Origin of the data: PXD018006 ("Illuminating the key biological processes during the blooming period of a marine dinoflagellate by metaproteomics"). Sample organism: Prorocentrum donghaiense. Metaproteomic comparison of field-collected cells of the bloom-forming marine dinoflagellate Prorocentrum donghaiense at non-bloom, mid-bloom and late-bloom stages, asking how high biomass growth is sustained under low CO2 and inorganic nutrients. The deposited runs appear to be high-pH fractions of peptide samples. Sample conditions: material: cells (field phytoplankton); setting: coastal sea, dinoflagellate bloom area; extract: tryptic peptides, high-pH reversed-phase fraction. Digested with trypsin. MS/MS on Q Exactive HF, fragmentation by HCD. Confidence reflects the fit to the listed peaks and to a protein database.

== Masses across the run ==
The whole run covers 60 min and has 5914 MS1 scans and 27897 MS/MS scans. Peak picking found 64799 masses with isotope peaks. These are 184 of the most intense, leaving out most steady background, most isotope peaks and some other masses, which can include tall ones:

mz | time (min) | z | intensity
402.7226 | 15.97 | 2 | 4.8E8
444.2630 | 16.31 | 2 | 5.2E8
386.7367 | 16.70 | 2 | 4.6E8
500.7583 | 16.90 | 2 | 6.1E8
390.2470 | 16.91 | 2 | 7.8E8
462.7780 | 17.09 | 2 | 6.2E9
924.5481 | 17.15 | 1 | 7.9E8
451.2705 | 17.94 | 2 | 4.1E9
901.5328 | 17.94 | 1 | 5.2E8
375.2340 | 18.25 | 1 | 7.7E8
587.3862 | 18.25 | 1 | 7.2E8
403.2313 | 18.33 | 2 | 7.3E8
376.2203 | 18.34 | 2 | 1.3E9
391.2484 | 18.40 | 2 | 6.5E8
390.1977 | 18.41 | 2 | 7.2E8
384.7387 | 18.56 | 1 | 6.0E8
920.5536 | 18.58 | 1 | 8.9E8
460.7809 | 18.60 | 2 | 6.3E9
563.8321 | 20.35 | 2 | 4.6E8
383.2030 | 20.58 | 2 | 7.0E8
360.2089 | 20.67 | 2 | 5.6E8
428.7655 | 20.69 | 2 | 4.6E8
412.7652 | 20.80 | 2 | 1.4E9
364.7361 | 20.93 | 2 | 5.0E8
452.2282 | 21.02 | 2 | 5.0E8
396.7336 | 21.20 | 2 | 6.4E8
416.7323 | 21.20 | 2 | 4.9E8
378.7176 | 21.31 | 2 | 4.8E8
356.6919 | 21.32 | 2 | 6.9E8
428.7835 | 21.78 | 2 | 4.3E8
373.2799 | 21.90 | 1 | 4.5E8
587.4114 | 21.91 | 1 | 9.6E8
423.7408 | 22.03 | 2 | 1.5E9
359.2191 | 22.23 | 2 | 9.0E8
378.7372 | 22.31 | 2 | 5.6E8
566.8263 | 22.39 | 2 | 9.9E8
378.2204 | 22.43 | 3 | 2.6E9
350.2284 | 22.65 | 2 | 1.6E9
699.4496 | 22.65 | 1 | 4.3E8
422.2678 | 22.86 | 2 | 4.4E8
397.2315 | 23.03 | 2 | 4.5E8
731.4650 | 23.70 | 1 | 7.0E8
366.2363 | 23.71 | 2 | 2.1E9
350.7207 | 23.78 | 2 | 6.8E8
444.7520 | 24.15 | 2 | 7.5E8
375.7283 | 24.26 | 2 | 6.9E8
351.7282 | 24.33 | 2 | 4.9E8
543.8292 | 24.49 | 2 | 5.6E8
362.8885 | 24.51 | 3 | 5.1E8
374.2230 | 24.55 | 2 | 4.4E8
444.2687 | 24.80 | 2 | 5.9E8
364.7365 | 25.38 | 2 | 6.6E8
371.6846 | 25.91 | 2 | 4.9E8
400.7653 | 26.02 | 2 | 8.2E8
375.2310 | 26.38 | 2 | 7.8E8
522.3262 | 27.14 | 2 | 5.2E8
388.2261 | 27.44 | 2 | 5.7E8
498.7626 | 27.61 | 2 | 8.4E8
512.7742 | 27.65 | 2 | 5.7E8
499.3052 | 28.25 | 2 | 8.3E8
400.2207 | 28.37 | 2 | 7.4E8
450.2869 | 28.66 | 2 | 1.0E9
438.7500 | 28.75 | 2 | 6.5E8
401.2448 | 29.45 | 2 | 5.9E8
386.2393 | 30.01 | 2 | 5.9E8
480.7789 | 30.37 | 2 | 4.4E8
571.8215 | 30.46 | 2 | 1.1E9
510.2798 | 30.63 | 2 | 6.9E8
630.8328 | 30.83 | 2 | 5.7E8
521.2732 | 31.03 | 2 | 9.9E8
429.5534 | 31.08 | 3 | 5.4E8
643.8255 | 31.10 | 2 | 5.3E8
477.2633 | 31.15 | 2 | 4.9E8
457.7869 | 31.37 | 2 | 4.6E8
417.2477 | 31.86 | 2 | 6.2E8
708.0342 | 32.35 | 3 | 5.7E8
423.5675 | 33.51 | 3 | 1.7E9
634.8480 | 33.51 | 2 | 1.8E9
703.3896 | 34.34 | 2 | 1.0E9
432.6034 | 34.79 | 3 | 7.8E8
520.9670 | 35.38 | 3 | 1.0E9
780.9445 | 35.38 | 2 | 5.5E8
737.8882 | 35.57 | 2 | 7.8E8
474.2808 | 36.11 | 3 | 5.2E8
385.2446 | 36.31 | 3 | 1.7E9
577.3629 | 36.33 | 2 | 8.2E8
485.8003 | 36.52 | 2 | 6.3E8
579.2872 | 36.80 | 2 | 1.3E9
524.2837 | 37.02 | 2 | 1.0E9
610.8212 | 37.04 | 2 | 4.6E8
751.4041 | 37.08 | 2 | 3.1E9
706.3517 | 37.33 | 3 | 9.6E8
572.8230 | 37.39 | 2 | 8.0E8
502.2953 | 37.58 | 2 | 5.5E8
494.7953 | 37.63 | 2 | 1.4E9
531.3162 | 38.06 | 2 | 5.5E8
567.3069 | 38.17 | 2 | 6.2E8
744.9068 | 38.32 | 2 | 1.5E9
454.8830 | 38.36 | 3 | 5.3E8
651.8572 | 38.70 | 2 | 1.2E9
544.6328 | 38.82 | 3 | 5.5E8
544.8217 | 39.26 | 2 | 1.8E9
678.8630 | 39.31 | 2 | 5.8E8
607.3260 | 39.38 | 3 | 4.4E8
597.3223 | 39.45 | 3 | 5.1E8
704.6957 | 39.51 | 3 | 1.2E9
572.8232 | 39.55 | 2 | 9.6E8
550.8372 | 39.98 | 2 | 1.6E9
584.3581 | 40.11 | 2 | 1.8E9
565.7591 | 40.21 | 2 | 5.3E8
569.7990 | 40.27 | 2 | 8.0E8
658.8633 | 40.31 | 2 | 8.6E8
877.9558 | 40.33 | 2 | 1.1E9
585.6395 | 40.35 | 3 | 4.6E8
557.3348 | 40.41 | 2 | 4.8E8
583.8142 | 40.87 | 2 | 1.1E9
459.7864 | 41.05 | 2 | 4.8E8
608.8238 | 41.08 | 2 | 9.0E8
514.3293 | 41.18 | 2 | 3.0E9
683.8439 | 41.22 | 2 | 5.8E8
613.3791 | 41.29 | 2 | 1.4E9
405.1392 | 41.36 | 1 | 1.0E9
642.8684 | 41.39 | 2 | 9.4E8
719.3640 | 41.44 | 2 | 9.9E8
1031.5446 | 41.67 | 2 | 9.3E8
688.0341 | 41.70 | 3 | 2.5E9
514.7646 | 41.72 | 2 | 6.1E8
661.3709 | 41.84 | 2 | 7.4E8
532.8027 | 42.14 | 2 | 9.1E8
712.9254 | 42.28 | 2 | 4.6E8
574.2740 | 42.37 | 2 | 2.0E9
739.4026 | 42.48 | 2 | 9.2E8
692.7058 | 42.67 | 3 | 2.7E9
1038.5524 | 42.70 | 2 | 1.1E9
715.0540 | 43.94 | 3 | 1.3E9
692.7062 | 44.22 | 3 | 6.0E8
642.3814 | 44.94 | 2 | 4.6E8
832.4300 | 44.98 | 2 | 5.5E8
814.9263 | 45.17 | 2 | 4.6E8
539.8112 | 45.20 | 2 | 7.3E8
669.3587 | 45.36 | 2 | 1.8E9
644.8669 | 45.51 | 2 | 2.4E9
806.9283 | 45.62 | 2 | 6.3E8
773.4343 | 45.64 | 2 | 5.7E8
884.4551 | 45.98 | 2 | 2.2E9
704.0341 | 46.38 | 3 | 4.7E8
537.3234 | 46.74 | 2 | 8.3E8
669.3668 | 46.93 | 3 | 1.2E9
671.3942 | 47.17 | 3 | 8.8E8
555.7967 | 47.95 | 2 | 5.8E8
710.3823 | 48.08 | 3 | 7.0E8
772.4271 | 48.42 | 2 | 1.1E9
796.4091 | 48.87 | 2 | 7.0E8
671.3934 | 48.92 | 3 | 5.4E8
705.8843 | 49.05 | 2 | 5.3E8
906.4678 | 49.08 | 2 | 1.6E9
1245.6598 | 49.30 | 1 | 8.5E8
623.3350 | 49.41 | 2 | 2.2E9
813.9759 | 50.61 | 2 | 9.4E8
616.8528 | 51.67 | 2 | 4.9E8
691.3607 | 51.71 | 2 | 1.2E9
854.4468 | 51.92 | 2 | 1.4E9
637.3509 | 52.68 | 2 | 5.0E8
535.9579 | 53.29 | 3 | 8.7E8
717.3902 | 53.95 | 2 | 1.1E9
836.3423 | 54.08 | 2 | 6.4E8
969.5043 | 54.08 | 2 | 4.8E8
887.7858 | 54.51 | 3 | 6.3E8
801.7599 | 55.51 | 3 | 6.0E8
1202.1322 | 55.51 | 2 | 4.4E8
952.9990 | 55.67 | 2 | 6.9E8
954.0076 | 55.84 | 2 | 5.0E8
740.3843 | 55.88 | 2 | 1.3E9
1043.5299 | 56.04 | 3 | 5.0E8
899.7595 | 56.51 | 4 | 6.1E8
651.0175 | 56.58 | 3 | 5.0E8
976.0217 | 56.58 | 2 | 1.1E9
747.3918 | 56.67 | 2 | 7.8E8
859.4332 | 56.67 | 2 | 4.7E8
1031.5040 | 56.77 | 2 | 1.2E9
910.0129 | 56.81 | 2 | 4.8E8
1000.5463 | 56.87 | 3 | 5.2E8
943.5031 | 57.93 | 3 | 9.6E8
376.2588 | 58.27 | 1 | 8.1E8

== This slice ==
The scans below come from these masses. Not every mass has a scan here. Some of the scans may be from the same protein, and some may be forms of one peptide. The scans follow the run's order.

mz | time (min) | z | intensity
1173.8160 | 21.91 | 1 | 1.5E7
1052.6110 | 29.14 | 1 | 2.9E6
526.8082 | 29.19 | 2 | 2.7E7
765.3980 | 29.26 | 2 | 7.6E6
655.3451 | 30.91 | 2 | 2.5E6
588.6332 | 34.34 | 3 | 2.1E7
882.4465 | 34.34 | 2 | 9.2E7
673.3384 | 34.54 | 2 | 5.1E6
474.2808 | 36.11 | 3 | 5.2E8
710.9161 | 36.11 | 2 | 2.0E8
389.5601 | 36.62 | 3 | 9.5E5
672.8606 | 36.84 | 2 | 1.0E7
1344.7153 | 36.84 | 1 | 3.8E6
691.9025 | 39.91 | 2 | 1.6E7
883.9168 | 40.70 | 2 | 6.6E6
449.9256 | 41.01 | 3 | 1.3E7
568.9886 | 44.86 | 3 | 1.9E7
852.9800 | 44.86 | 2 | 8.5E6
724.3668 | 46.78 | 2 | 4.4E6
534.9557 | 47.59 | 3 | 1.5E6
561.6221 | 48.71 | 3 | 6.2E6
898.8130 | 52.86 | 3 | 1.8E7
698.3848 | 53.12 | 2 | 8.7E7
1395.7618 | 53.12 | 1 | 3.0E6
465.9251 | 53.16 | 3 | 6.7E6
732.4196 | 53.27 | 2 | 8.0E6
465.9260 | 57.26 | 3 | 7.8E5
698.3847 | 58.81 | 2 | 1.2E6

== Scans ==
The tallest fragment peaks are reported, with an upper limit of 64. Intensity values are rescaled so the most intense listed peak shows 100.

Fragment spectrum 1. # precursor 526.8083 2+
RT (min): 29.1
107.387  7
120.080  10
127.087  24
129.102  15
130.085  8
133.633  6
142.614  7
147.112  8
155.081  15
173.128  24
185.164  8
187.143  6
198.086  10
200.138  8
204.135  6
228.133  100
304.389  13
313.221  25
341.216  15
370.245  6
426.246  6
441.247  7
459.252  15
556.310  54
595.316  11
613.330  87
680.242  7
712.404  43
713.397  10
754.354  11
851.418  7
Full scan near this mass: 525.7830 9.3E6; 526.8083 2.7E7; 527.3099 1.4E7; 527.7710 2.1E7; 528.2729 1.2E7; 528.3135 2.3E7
Top candidate: GGLLVGPPGTGK, 98%
Protein: AAA+ ATPase domain-containing protein (PCOR1329_LOCUS22115, A0ABN9RMN8, Prorocentrum cordatum)
Annotation:
147.112	y1
204.135	y2
459.252	y5
556.310	y6
613.330	y7
712.404	y8
228.133	b3
341.216	b4
129.102	y1-H2O
130.085	y1-NH3
441.247	y5-H2O
595.316	y7-H2O
200.138	a3
313.221	a4
127.087	internal GP-CO
155.081	internal GP

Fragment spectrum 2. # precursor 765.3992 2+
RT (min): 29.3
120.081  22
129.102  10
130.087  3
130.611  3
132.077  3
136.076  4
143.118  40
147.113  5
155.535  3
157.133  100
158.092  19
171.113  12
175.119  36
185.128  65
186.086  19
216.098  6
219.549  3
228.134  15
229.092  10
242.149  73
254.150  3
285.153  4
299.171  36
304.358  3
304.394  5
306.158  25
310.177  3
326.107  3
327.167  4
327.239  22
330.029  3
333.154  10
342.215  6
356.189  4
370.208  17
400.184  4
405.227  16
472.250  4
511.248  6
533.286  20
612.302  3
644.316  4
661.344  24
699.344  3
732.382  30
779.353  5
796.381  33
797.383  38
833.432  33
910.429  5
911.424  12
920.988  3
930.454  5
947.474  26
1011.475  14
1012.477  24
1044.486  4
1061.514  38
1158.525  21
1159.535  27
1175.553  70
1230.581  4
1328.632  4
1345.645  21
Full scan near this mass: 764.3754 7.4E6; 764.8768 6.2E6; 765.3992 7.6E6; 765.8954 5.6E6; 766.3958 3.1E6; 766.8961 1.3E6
Top candidate: AIGINNNTAQQVMR, 99%
Protein: Proteasome subunit alpha type (PCOR1329_LOCUS74606, A0ABN9XD43, Prorocentrum cordatum)
Annotation:
175.119	y1
306.158	y2
405.227	y3
533.286	y4
661.344	y5
732.382	y6
833.432	y7
947.474	y8
1061.514	y9
1175.553	y10
185.128	b2
242.149	b3
158.092	y1-NH3
644.316	y5-NH3
1044.486	y9-NH3
1158.525	y10-NH3
1328.632	y12-NH3
157.133	a2
143.118	internal IG-CO
171.113	internal IG
216.098	internal NT
228.134	internal IN
229.092	internal NN
285.153	internal GIN
356.189	internal QQV
1159.535	y10-NH3 M+1

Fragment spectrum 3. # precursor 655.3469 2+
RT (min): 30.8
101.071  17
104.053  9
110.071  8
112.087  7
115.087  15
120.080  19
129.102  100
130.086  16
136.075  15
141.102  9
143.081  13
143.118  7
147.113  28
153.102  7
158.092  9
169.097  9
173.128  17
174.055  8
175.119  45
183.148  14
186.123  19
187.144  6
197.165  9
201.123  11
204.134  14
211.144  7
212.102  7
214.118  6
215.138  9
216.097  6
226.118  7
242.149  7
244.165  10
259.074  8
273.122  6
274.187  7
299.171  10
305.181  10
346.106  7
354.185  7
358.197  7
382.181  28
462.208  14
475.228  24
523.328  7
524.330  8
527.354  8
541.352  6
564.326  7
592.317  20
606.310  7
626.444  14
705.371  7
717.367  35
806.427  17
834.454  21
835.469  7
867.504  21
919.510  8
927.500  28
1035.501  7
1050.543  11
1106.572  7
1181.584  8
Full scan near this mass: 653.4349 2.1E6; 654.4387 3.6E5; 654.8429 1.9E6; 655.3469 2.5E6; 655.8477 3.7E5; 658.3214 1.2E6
Top candidate: KMMLTVSDVTGK, 99%
Protein: Cation-transporting P-type ATPase C-terminal domain-containing protein (PCOR1329_LOCUS10785, A0ABN9QFA7, Prorocentrum cordatum)
Annotation:
147.113	y1
204.134	y2
305.181	y3
606.310	y6
705.371	y7
806.427	y8
919.510	y9
1050.543	y10
1181.584	y11
1106.572	b10
129.102	y1-H2O
130.086	y1-NH3
186.123	y2-H2O
104.053	immonium M

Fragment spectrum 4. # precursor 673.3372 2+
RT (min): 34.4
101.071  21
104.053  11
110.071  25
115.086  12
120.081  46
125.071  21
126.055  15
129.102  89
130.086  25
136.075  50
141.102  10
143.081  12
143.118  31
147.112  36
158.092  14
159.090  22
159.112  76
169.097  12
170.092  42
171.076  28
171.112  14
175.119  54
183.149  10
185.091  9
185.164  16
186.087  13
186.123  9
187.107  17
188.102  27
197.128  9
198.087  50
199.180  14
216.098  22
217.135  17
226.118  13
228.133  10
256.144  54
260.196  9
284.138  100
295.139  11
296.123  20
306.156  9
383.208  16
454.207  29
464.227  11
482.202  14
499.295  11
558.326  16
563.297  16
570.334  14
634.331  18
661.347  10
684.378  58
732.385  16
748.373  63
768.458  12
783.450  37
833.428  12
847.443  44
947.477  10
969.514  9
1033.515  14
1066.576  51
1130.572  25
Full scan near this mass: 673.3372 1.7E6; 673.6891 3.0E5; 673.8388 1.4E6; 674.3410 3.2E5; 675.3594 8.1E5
Relative to scan 2, this peptide measures about 184.12 Da lighter. Recurring here: that scan's y1, y2, y5, y6, y7 and y8.
Top candidate: GINNNTAQQVMR, 90%
Protein: Proteasome subunit alpha type (PCOR1329_LOCUS74606, A0ABN9XD43, Prorocentrum cordatum)
Annotation:
175.119	y1
306.156	y2
661.347	y5
732.385	y6
833.428	y7
947.477	y8
171.112	b2
158.092	y1-NH3
143.118	a2
101.071	immonium Q
104.053	immonium M

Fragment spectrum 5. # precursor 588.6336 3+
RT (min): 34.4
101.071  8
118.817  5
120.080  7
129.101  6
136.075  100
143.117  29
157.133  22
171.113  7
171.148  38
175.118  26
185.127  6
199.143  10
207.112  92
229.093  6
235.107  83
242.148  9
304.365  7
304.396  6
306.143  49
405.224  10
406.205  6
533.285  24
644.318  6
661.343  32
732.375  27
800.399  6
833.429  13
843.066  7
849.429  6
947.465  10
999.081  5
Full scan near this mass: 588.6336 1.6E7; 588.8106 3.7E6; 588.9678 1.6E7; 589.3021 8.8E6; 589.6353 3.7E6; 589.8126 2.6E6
Compared with scan 2, the neutral mass is about 234.10 Da heavier. The peaks in common include that scan's y1, y3, y4, y5, y6, y7 and y8.
Top candidate: AYAIGINNNTAQQVMR, 99%
Protein: Proteasome subunit alpha type (PCOR1329_LOCUS74606, A0ABN9XD43, Prorocentrum cordatum)
Annotation:
175.118	y1
405.224	y3
533.285	y4
661.343	y5
732.375	y6
833.429	y7
947.465	y8
235.107	b2
306.143	b3
644.318	y5-NH3
800.399	b8-NH3
207.112	a2
143.117	internal IG-CO
157.133	internal AI-CO
171.113	internal IG
185.127	internal AI
229.093	internal NN
242.148	internal AIG
101.071	immonium Q
136.075	immonium Y

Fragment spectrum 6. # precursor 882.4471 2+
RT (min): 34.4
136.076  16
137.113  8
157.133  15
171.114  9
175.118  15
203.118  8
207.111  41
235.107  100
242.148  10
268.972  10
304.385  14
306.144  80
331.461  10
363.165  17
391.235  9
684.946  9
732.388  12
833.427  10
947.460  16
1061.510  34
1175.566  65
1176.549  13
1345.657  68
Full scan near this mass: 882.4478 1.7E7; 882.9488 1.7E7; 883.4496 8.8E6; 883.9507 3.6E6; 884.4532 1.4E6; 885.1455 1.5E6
The same neutral mass as scan 5, in a different charge state and at about the same time. Shared peaks include scan 5's b2, b3, y1, y6, y7 and y8.
Top candidate: AYAIGINNNTAQQVMR, 99%
Protein: Proteasome subunit alpha type (PCOR1329_LOCUS74606, A0ABN9XD43, Prorocentrum cordatum)
Annotation:
175.118	y1
732.388	y6
833.427	y7
947.460	y8
1061.510	y9
1175.566	y10
1345.657	y12
235.107	b2
306.144	b3
207.111	a2
242.148	internal AIG
136.076	immonium Y

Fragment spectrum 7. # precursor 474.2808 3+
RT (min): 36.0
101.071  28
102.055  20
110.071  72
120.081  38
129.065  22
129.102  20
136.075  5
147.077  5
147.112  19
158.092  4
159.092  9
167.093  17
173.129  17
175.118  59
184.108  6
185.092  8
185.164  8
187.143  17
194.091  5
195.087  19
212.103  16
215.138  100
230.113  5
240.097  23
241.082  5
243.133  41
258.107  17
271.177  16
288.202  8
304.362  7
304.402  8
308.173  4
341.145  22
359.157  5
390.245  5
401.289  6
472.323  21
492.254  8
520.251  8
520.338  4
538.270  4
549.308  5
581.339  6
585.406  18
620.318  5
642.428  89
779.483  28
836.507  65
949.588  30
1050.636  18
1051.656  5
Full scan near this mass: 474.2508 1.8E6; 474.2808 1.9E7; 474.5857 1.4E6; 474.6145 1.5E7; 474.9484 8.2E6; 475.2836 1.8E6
Top candidate: IEQTIGHGLAILR, 50%; alternatively IEQTLGHGLAILR, 50%
Protein: DUF6827 domain-containing protein (PCOR1329_LOCUS59477, A0ABN9VQK2, Prorocentrum cordatum)
Annotation (best match):
175.118	y1
288.202	y2
401.289	y3
472.323	y4
585.406	y5
642.428	y6
779.483	y7
390.245	y7++
836.507	y8
949.588	y9
1050.636	y10
243.133	b2
158.092	y1-NH3
271.177	y2-NH3
581.339	y11-NH3++
215.138	a2
167.093	internal GH-CO
195.087	internal GH
212.103	internal QT-H2O
230.113	internal QT
240.097	internal EQ-H2O
258.107	internal EQ
308.173	internal IGH
341.145	internal EQT-H2O
359.157	internal EQT
101.071	immonium Q
102.055	immonium E
110.071	immonium H

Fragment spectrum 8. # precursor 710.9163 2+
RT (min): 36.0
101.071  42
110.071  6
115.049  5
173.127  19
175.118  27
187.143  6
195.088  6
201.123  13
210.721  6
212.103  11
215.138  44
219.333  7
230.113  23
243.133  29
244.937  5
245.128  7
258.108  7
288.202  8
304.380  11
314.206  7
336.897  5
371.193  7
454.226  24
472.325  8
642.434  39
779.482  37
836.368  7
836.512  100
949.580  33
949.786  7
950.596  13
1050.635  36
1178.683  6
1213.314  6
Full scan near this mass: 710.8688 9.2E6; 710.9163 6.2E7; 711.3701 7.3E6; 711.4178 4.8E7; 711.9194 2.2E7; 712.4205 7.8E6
Top candidate: IEQTIGHGLAILR, 50%; alternatively IEQTLGHGLAILR, 50%
Protein: DUF6827 domain-containing protein (PCOR1329_LOCUS59477, A0ABN9VQK2, Prorocentrum cordatum)
Annotation (best match):
175.118	y1
288.202	y2
472.325	y4
642.434	y6
779.482	y7
836.512	y8
949.580	y9
1050.635	y10
1178.683	y11
243.133	b2
371.193	b3
454.226	b4-H2O
215.138	a2
195.088	internal GH
212.103	internal QT-H2O
230.113	internal QT
258.108	internal EQ
101.071	immonium Q
110.071	immonium H

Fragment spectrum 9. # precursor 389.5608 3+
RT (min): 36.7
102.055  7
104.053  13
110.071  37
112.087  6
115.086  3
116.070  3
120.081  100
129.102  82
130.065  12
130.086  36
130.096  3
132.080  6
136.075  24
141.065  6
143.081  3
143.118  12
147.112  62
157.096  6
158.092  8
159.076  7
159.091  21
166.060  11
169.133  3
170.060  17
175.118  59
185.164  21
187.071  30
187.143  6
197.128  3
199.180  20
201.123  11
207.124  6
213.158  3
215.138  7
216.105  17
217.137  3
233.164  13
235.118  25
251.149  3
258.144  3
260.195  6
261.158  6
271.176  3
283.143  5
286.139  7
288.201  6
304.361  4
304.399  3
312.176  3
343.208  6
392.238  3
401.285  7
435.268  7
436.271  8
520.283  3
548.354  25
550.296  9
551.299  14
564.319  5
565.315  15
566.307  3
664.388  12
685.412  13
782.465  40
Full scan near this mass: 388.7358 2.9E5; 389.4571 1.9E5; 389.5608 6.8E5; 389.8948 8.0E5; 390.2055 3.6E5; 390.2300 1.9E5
Top candidate: VGEVPHFLLR, 99%
Protein: hydroxymethylbilane synthase (PCOR1329_LOCUS19190, A0ABN9RB04, Prorocentrum cordatum)
Annotation:
175.118	y1
288.201	y2
401.285	y3
548.354	y4
685.412	y5
343.208	y5++
782.465	y6
157.096	b2
286.139	b3
158.092	y1-NH3
271.176	y2-NH3
129.102	a2
258.144	a3
159.076	internal GE-CO
169.133	internal VP-CO
187.071	internal GE
197.128	internal VP
207.124	internal PH-CO
233.164	internal FL-CO
235.118	internal PH
261.158	internal FL
102.055	immonium E
110.071	immonium H
112.087	immonium R-NH3
120.081	immonium F

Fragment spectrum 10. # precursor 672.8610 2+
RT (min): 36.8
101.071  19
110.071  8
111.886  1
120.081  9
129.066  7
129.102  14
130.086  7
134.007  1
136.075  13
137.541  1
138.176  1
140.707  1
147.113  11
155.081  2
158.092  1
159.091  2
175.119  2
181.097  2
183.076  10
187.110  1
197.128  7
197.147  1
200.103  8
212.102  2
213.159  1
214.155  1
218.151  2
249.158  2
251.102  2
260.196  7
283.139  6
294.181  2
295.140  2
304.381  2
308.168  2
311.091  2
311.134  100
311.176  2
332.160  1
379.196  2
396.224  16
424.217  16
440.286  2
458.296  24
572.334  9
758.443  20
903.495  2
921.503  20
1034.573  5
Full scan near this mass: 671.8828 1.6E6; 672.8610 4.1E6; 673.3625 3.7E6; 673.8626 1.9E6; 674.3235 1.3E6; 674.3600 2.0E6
Top candidate: (-17.03)-QAQIYSVNPTLK, 99%
Protein: hydroxymethylbilane synthase (PCOR1329_LOCUS19190, A0ABN9RB04, Prorocentrum cordatum)
Annotation:
147.113	y1
260.196	y2
458.296	y4
572.334	y5
758.443	y7
921.503	y8
183.076	b2
311.134	b3
424.217	b4
129.102	y1-H2O
130.086	y1-NH3
440.286	y4-H2O
903.495	y8-H2O
155.081	a2
283.139	a3
396.224	a4
200.103	internal AQ
212.102	internal NP
251.102	internal YS
101.071	immonium Q
136.075	immonium Y

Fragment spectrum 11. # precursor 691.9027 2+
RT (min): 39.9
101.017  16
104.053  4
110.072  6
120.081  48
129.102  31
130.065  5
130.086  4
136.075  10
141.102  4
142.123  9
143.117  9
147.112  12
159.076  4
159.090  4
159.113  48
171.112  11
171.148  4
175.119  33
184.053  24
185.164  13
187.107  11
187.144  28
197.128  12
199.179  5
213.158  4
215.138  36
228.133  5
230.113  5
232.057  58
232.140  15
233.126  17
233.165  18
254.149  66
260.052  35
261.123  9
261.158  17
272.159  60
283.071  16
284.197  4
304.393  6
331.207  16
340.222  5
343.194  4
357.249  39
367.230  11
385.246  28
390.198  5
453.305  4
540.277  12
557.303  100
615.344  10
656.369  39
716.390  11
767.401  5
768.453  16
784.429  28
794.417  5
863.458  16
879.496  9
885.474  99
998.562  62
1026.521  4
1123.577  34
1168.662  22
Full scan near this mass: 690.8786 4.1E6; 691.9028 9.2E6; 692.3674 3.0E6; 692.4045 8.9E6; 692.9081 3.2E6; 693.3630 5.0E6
Top candidate: LTGLLTQVPEVGR, 99%
Protein: RAB6-interacting golgin (PCOR1329_LOCUS75118, A0ABN9XB27, Prorocentrum cordatum)
Annotation:
175.119	y1
232.140	y2
331.207	y3
557.303	y5
656.369	y6
784.429	y7
885.474	y8
998.562	y9
1168.662	y11
215.138	b2
272.159	b3
385.246	b4
540.277	y5-NH3
767.401	y7-NH3
197.128	b2-H2O
254.149	b3-H2O
367.230	b4-H2O
187.144	a2
357.249	a4
143.117	internal GL-CO
159.076	internal TG
171.112	internal GL
228.133	internal QV
230.113	internal TQ
284.197	internal GLL
343.194	internal LTQ

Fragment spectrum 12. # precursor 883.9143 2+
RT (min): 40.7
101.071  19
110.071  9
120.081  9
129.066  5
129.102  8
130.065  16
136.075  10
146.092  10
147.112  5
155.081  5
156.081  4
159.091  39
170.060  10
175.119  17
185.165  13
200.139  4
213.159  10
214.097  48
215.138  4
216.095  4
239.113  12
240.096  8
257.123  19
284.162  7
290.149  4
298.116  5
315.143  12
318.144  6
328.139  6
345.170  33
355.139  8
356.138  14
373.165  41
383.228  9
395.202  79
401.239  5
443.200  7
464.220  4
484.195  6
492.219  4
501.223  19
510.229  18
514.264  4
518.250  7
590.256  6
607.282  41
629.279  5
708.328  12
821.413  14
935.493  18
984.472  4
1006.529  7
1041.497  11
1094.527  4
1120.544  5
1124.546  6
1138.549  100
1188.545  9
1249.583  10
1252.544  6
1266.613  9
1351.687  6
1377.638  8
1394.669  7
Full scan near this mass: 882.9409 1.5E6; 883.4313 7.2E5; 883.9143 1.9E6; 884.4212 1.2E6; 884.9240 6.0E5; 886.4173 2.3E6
Top candidate: WWQQPGYLTPN(+0.98)GYR, 99%
Protein: Phospholipase B-like (PCOR1329_LOCUS2468, A0ABN9PJ45, Prorocentrum cordatum)
Annotation:
175.119	y1
395.202	y3
510.229	y4
607.282	y5
708.328	y6
821.413	y7
984.472	y8
1041.497	y9
1138.549	y10
1266.613	y11
1394.669	y12
373.165	b2
501.223	b3
629.279	b4
492.219	y4-H2O
590.256	y5-NH3
1120.544	y10-H2O
1249.583	y11-NH3
1377.638	y12-NH3
484.195	b3-NH3
345.170	a2
155.081	internal PG
215.138	internal LT
257.123	internal QQ
315.143	internal WQ
318.144	internal PGY
443.200	internal WQQ
101.071	immonium Q
136.075	immonium Y
159.091	immonium W

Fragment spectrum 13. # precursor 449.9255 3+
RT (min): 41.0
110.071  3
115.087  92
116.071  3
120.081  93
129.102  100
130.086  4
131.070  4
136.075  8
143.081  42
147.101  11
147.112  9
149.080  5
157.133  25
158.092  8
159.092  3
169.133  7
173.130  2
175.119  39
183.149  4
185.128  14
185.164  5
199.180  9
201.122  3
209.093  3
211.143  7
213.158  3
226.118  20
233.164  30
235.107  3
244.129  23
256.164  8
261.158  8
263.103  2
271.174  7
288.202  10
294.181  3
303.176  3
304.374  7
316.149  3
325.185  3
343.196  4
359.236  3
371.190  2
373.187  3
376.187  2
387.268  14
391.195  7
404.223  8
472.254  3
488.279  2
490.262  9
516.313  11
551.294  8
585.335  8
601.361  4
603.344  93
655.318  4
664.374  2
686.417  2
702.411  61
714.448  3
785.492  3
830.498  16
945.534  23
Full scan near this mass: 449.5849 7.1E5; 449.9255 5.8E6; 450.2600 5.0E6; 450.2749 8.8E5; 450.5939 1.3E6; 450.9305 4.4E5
Top candidate: AALFDKVSEVLR, 99%
Protein: DRBM domain-containing protein (PCOR1329_LOCUS36475, A0ABN9T7X4, Prorocentrum cordatum)
Annotation:
175.119	y1
288.202	y2
387.268	y3
516.313	y4
603.344	y5
702.411	y6
945.534	y8
143.081	b2
256.164	b3
158.092	y1-NH3
271.174	y2-NH3
585.335	y5-H2O
343.196	y6-NH3++
115.087	a2
157.133	internal AL-CO
185.128	internal AL
185.164	internal VL-CO
213.158	internal VL
233.164	internal LF-CO
235.107	internal FD-CO
244.129	internal DK
261.158	internal LF
263.103	internal FD
316.149	internal VSE
376.187	internal LFD
391.195	internal FDK
490.262	internal FDKV
120.081	immonium F

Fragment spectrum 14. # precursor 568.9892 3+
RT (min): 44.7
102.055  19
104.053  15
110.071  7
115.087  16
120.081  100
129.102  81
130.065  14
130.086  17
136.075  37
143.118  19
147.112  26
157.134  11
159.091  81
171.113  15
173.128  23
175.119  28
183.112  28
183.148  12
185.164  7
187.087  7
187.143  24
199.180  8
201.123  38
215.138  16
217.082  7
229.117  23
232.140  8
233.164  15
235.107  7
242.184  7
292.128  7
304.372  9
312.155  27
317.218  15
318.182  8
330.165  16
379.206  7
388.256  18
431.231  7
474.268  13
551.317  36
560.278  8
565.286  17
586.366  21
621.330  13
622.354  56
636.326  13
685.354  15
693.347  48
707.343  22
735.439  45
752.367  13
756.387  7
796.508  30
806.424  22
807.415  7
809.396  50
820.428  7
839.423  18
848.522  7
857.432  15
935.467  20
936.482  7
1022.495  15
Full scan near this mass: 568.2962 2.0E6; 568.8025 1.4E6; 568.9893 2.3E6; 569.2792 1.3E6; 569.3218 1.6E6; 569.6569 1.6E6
Top candidate: LKGGDVDATLLAYAGLK, 99%
Protein: hydroxymethylbilane synthase (PCOR1329_LOCUS19190, A0ABN9RB04, Prorocentrum cordatum)
Annotation:
147.112	y1
317.218	y3
388.256	y4
551.317	y5
622.354	y6
735.439	y7
848.522	y8
242.184	b2
685.354	b7
756.387	b8
857.432	b9
129.102	y1-H2O
130.086	y1-NH3
839.423	b9-H2O
292.128	internal YAG
136.075	immonium Y

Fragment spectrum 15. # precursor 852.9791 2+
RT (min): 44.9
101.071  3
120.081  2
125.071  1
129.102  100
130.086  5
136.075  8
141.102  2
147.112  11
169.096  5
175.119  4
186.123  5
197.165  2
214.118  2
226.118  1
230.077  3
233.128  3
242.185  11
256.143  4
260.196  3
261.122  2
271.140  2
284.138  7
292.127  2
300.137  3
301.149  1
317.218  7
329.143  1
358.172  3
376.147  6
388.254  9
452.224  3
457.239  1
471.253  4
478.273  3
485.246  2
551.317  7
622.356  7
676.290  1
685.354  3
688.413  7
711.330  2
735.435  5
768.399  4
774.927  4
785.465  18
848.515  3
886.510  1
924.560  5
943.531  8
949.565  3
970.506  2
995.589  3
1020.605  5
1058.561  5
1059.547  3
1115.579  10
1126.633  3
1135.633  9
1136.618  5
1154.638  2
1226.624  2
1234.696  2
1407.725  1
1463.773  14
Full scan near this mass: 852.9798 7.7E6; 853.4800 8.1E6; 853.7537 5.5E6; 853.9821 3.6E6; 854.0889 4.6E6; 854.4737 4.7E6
Same neutral mass as scan 14, in a different charge state and at about the same time. The peaks in common include scan 14's b7, y1, y3, y4, y5, y6, y7 and y8.
Top candidate: LKGGDVDATLLAYAGLK, 99%
Protein: hydroxymethylbilane synthase (PCOR1329_LOCUS19190, A0ABN9RB04, Prorocentrum cordatum)
Annotation:
147.112	y1
260.196	y2
317.218	y3
388.254	y4
551.317	y5
622.356	y6
735.435	y7
848.515	y8
949.565	y9
1020.605	y10
1135.633	y11
1234.696	y12
1463.773	y15
242.185	b2
471.253	b5
685.354	b7
970.506	b10
1154.638	b12
129.102	y1-H2O
130.086	y1-NH3
1136.618	b12-H2O
230.077	internal GGD
292.127	internal YAG
329.143	internal GGDV
358.172	internal KGGD
136.075	immonium Y

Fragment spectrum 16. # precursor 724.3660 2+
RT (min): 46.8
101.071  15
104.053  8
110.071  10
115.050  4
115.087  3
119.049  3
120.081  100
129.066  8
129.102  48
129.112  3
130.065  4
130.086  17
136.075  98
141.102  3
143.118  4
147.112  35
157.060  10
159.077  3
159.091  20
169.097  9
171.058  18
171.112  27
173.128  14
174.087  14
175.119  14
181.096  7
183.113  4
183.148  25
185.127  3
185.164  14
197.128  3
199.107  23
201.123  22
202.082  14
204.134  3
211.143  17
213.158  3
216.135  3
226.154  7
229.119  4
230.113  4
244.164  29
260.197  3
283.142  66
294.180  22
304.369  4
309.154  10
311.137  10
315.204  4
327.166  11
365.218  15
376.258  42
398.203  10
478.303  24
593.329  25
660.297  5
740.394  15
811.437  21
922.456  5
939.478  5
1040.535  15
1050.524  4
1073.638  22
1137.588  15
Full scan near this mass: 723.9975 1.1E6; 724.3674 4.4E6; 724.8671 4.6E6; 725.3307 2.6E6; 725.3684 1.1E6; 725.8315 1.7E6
Top candidate: YFPTQAFN(+0.98)LAFK, 99%
Protein: ADP/ATP translocase (PCOR1329_LOCUS15689, A0ABN9QYF4, Prorocentrum cordatum)
Annotation:
147.112	y1
294.180	y2
365.218	y3
478.303	y4
593.329	y5
740.394	y6
811.437	y7
939.478	y8
1040.535	y9
1137.588	y10
311.137	b2
129.102	y1-H2O
130.086	y1-NH3
922.456	y8-NH3
283.142	a2
171.112	internal PT-CO
181.096	internal PT-H2O
185.127	internal LA
199.107	internal PT
201.123	internal N(+0.98)L-CO
229.119	internal N(+0.98)L
230.113	internal TQ
309.154	internal PTQ-H2O
327.166	internal PTQ
398.203	internal PTQA
660.297	internal PTQAFN(+0.98)
101.071	immonium Q
120.081	immonium F
136.075	immonium Y

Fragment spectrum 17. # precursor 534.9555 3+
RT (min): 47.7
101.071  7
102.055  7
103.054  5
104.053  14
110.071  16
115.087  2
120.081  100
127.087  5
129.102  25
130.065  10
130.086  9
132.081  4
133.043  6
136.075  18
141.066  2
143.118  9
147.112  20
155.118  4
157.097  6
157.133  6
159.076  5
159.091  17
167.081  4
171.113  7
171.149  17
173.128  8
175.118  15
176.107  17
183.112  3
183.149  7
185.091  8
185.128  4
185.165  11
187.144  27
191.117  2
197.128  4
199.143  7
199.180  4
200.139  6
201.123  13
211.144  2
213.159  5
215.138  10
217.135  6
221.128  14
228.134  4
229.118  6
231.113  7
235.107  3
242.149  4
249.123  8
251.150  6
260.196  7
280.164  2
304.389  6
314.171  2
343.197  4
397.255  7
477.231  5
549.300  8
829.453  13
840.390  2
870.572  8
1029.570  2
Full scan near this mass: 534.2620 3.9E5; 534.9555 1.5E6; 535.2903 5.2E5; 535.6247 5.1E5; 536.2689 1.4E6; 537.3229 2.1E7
Top candidate: FTLDPSLGEFVHIK, 99%
Protein: Fructose-1,6-bisphosphatase, cytosolic (PCOR1329_LOCUS31369, A0ABN9SPK8, Prorocentrum cordatum)
Annotation:
147.112	y1
260.196	y2
397.255	y3
829.453	y7
1029.570	y9
249.123	b2
477.231	b4
129.102	y1-H2O
130.086	y1-NH3
231.113	b2-H2O
221.128	a2
102.055	immonium E
110.071	immonium H
120.081	immonium F

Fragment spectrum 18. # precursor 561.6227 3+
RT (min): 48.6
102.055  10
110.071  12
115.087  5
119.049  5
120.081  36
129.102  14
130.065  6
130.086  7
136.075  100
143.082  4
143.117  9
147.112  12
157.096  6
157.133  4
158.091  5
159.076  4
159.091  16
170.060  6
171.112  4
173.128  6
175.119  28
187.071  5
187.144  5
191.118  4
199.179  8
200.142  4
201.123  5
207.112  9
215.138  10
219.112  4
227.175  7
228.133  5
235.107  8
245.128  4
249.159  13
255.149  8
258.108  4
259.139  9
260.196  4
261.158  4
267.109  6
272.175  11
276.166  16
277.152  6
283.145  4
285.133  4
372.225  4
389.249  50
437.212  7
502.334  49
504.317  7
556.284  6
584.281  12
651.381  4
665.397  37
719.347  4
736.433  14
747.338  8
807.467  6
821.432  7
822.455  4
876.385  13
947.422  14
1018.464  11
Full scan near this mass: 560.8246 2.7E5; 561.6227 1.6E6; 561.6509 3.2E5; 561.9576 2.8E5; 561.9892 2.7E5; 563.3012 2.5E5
Top candidate: not identified

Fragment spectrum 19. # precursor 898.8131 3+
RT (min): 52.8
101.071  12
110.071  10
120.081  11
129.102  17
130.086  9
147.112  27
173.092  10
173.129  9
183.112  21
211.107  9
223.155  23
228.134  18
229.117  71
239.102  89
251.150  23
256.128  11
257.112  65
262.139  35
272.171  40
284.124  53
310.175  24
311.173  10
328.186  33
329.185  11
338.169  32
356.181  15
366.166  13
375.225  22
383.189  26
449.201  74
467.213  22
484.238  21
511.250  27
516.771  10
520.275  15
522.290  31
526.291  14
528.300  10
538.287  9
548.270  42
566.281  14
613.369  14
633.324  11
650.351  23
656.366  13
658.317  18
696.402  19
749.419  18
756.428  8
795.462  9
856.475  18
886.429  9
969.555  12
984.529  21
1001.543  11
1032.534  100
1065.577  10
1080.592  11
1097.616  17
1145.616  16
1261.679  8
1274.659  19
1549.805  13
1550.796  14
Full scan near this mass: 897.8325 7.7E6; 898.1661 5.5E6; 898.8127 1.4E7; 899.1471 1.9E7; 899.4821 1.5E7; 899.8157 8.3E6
Top candidate: none found

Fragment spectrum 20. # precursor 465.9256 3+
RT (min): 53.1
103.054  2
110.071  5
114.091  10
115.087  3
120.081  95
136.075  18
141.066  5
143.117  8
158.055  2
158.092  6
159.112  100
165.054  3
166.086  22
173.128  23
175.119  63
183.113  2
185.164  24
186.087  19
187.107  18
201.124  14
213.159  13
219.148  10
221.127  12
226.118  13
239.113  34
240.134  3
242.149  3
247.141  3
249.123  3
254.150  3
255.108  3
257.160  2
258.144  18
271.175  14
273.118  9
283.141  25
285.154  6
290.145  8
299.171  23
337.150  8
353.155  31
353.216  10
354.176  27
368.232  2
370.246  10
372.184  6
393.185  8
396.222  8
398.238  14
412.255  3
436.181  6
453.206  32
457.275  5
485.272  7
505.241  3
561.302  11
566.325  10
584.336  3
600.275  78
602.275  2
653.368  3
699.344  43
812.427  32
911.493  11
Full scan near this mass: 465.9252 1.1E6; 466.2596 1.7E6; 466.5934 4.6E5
Top candidate: SVGGALVLVFYDR, 99%
Protein: ADP/ATP translocase (PCOR1329_LOCUS15689, A0ABN9QYF4, Prorocentrum cordatum)
Annotation:
175.119	y1
290.145	y2
453.206	y3
600.275	y4
699.344	y5
812.427	y6
911.493	y7
187.107	b2
372.184	b5
485.272	b6
584.336	b7
158.092	y1-NH3
273.118	y2-NH3
436.181	y3-NH3
226.118	b3-H2O
283.141	b4-H2O
354.176	b5-H2O
566.325	b7-H2O
159.112	a2
457.275	a6
185.164	internal LV-CO
186.087	internal GGA
213.159	internal LV
219.148	internal VF-CO
242.149	internal GAL
247.141	internal VF
285.154	internal VGGA
299.171	internal GGAL
120.081	immonium F
136.075	immonium Y

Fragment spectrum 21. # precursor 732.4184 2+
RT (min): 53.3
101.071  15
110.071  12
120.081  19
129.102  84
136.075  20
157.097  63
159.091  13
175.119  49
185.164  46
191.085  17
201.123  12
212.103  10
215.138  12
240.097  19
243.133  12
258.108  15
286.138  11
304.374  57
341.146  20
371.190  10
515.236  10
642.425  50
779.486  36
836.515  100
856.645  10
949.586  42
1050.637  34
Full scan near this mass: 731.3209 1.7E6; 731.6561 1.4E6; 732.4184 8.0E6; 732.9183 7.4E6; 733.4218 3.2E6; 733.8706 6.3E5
Top candidate: (+43.01)-IEQTIGHGLAILR, 45%; alternatively (+43.01)-IEQTLGHGLAILR, 45%
Protein: DUF6827 domain-containing protein (PCOR1329_LOCUS59477, A0ABN9VQK2, Prorocentrum cordatum)
Annotation (best match):
175.119	y1
642.425	y6
779.486	y7
836.515	y8
949.586	y9
1050.637	y10
157.097	b1
286.138	b2
515.236	b4
129.102	a1
215.138	internal TI
240.097	internal EQ-H2O
258.108	internal EQ
101.071	immonium Q
110.071	immonium H

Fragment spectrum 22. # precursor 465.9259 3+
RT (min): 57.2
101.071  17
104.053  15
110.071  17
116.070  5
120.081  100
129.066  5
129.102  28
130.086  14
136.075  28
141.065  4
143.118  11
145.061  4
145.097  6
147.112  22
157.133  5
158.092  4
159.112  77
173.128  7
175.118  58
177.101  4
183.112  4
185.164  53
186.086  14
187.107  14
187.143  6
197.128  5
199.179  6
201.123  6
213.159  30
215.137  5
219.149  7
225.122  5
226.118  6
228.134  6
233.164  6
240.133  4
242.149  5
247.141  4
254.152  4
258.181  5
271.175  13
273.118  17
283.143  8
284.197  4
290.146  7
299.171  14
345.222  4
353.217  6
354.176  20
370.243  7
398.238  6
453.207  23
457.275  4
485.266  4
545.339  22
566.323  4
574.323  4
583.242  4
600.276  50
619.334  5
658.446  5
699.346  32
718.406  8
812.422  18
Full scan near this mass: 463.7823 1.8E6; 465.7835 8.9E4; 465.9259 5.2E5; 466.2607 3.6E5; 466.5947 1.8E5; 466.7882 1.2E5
The same precursor as scan 20, but 4 min later. Recurring here: scan 20's b2, b6, y1, y2, y3, y4, y5 and y6.
Top candidate: SVGGALVLVFYDR, 99%
Protein: ADP/ATP translocase (PCOR1329_LOCUS15689, A0ABN9QYF4, Prorocentrum cordatum)
Annotation:
175.118	y1
290.146	y2
453.207	y3
600.276	y4
699.346	y5
812.422	y6
187.107	b2
485.266	b6
158.092	y1-NH3
273.118	y2-NH3
583.242	y4-NH3
226.118	b3-H2O
283.143	b4-H2O
354.176	b5-H2O
566.323	b7-H2O
159.112	a2
457.275	a6
101.071	internal GA-CO
129.066	internal GA
185.164	internal LV-CO
186.086	internal GGA
213.159	internal LV
219.149	internal VF-CO
242.149	internal GAL
247.141	internal VF
284.197	internal ALV
299.171	internal GGAL
120.081	immonium F
136.075	immonium Y

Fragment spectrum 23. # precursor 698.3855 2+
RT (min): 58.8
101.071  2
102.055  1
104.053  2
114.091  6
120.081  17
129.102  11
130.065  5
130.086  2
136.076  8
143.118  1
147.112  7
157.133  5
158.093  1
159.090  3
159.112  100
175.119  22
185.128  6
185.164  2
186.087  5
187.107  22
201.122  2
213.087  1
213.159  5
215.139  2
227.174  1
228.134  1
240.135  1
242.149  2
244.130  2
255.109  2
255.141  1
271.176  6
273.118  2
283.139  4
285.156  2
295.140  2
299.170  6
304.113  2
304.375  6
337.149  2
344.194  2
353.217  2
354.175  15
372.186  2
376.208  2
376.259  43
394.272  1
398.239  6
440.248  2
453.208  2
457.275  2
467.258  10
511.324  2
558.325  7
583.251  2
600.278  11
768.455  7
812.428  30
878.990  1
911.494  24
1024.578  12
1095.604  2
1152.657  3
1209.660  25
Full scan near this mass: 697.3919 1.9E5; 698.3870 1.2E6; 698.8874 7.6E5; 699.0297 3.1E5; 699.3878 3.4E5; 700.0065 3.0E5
The same neutral mass as scan 22, in a different charge state, but 2 min later. Recurring here: that scan's b2, y1, y3, y4 and y6.
Top candidate: SVGGALVLVFYDR, 99%
Protein: ADP/ATP translocase (PCOR1329_LOCUS15689, A0ABN9QYF4, Prorocentrum cordatum)
Annotation:
175.119	y1
453.208	y3
600.278	y4
812.428	y6
911.494	y7
1024.578	y8
1095.604	y9
1152.657	y10
1209.660	y11
187.107	b2
244.130	b3
372.186	b5
158.093	y1-NH3
273.118	y2-NH3
583.251	y4-NH3
283.139	b4-H2O
354.175	b5-H2O
467.258	b6-H2O
159.112	a2
344.194	a5
157.133	internal AL-CO
185.128	internal AL
185.164	internal LV-CO
186.087	internal GGA
213.159	internal LV
242.149	internal GAL
285.156	internal VGGA
299.170	internal GGAL
120.081	immonium F
136.076	immonium Y

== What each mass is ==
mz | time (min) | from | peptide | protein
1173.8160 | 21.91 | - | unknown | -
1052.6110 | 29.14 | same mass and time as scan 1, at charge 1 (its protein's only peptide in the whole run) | GGLLVGPPGTGK | AAA+ ATPase domain-containing protein (A0ABN9RMN8) (rests on one peptide)
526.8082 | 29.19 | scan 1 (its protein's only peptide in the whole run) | GGLLVGPPGTGK | AAA+ ATPase domain-containing protein (A0ABN9RMN8) (rests on one peptide)
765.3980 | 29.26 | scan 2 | AIGINNNTAQQVMR | Proteasome subunit alpha type (A0ABN9XD43)
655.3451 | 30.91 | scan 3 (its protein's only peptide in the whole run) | KMMLTVSDVTGK | Cation-transporting P-type ATPase C-terminal domain-containing protein (A0ABN9QFA7) (rests on one peptide)
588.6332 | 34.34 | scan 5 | AYAIGINNNTAQQVMR | Proteasome subunit alpha type (A0ABN9XD43)
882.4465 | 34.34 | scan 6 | AYAIGINNNTAQQVMR | Proteasome subunit alpha type (A0ABN9XD43)
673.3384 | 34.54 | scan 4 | GINNNTAQQVMR | Proteasome subunit alpha type (A0ABN9XD43)
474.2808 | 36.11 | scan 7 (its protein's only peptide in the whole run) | IEQTIGHGLAILR (I or L uncertain) | DUF6827 domain-containing protein (A0ABN9VQK2) (rests on one peptide)
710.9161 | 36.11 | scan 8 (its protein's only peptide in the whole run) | IEQTIGHGLAILR (I or L uncertain) | DUF6827 domain-containing protein (A0ABN9VQK2) (rests on one peptide)
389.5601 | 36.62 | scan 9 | VGEVPHFLLR | hydroxymethylbilane synthase (A0ABN9RB04)
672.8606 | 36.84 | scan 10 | (-17.03)-QAQIYSVNPTLK | hydroxymethylbilane synthase (A0ABN9RB04)
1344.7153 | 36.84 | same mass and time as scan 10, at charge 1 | (-17.03)-QAQIYSVNPTLK | hydroxymethylbilane synthase (A0ABN9RB04)
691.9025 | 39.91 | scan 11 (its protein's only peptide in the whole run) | LTGLLTQVPEVGR | RAB6-interacting golgin (A0ABN9XB27) (rests on one peptide)
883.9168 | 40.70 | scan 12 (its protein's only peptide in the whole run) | WWQQPGYLTPN(+0.98)GYR | Phospholipase B-like (A0ABN9PJ45) (rests on one peptide)
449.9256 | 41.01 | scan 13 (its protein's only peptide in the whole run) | AALFDKVSEVLR | DRBM domain-containing protein (A0ABN9T7X4) (rests on one peptide)
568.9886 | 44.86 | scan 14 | LKGGDVDATLLAYAGLK | hydroxymethylbilane synthase (A0ABN9RB04)
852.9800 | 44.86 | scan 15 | LKGGDVDATLLAYAGLK | hydroxymethylbilane synthase (A0ABN9RB04)
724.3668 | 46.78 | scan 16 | YFPTQAFN(+0.98)LAFK | ADP/ATP translocase (A0ABN9QYF4)
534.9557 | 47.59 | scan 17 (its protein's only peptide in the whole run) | FTLDPSLGEFVHIK | Fructose-1,6-bisphosphatase, cytosolic (A0ABN9SPK8) (rests on one peptide)
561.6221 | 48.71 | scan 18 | unknown | -
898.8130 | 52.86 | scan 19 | unknown | -
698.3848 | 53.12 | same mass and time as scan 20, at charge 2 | SVGGALVLVFYDR | ADP/ATP translocase (A0ABN9QYF4)
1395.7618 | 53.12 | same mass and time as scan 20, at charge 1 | SVGGALVLVFYDR | ADP/ATP translocase (A0ABN9QYF4)
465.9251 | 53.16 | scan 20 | SVGGALVLVFYDR | ADP/ATP translocase (A0ABN9QYF4)
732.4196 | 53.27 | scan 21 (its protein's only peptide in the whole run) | (+43.01)-IEQTIGHGLAILR (I or L uncertain) | DUF6827 domain-containing protein (A0ABN9VQK2) (rests on one peptide)
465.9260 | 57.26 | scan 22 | SVGGALVLVFYDR | ADP/ATP translocase (A0ABN9QYF4)
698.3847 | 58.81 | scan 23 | SVGGALVLVFYDR | ADP/ATP translocase (A0ABN9QYF4)

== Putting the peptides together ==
- Scans 2, 4, 5 and 6: 3 peptides of Proteasome subunit alpha type (PCOR1329_LOCUS74606, A0ABN9XD43, Prorocentrum cordatum). These scans cover residues 200-215 of its 290 residues.
- Scans 9, 10, 14 and 15: 3 peptides of hydroxymethylbilane synthase (PCOR1329_LOCUS19190, A0ABN9RB04, Prorocentrum cordatum). These scans cover residues 266-277, 292-308 and 2401-2410 of its 2833 residues.
- Scans 16, 20, 22 and 23: 2 peptides of ADP/ATP translocase (PCOR1329_LOCUS15689, A0ABN9QYF4, Prorocentrum cordatum). These scans cover residues 124-135 and 326-338 of its 345 residues.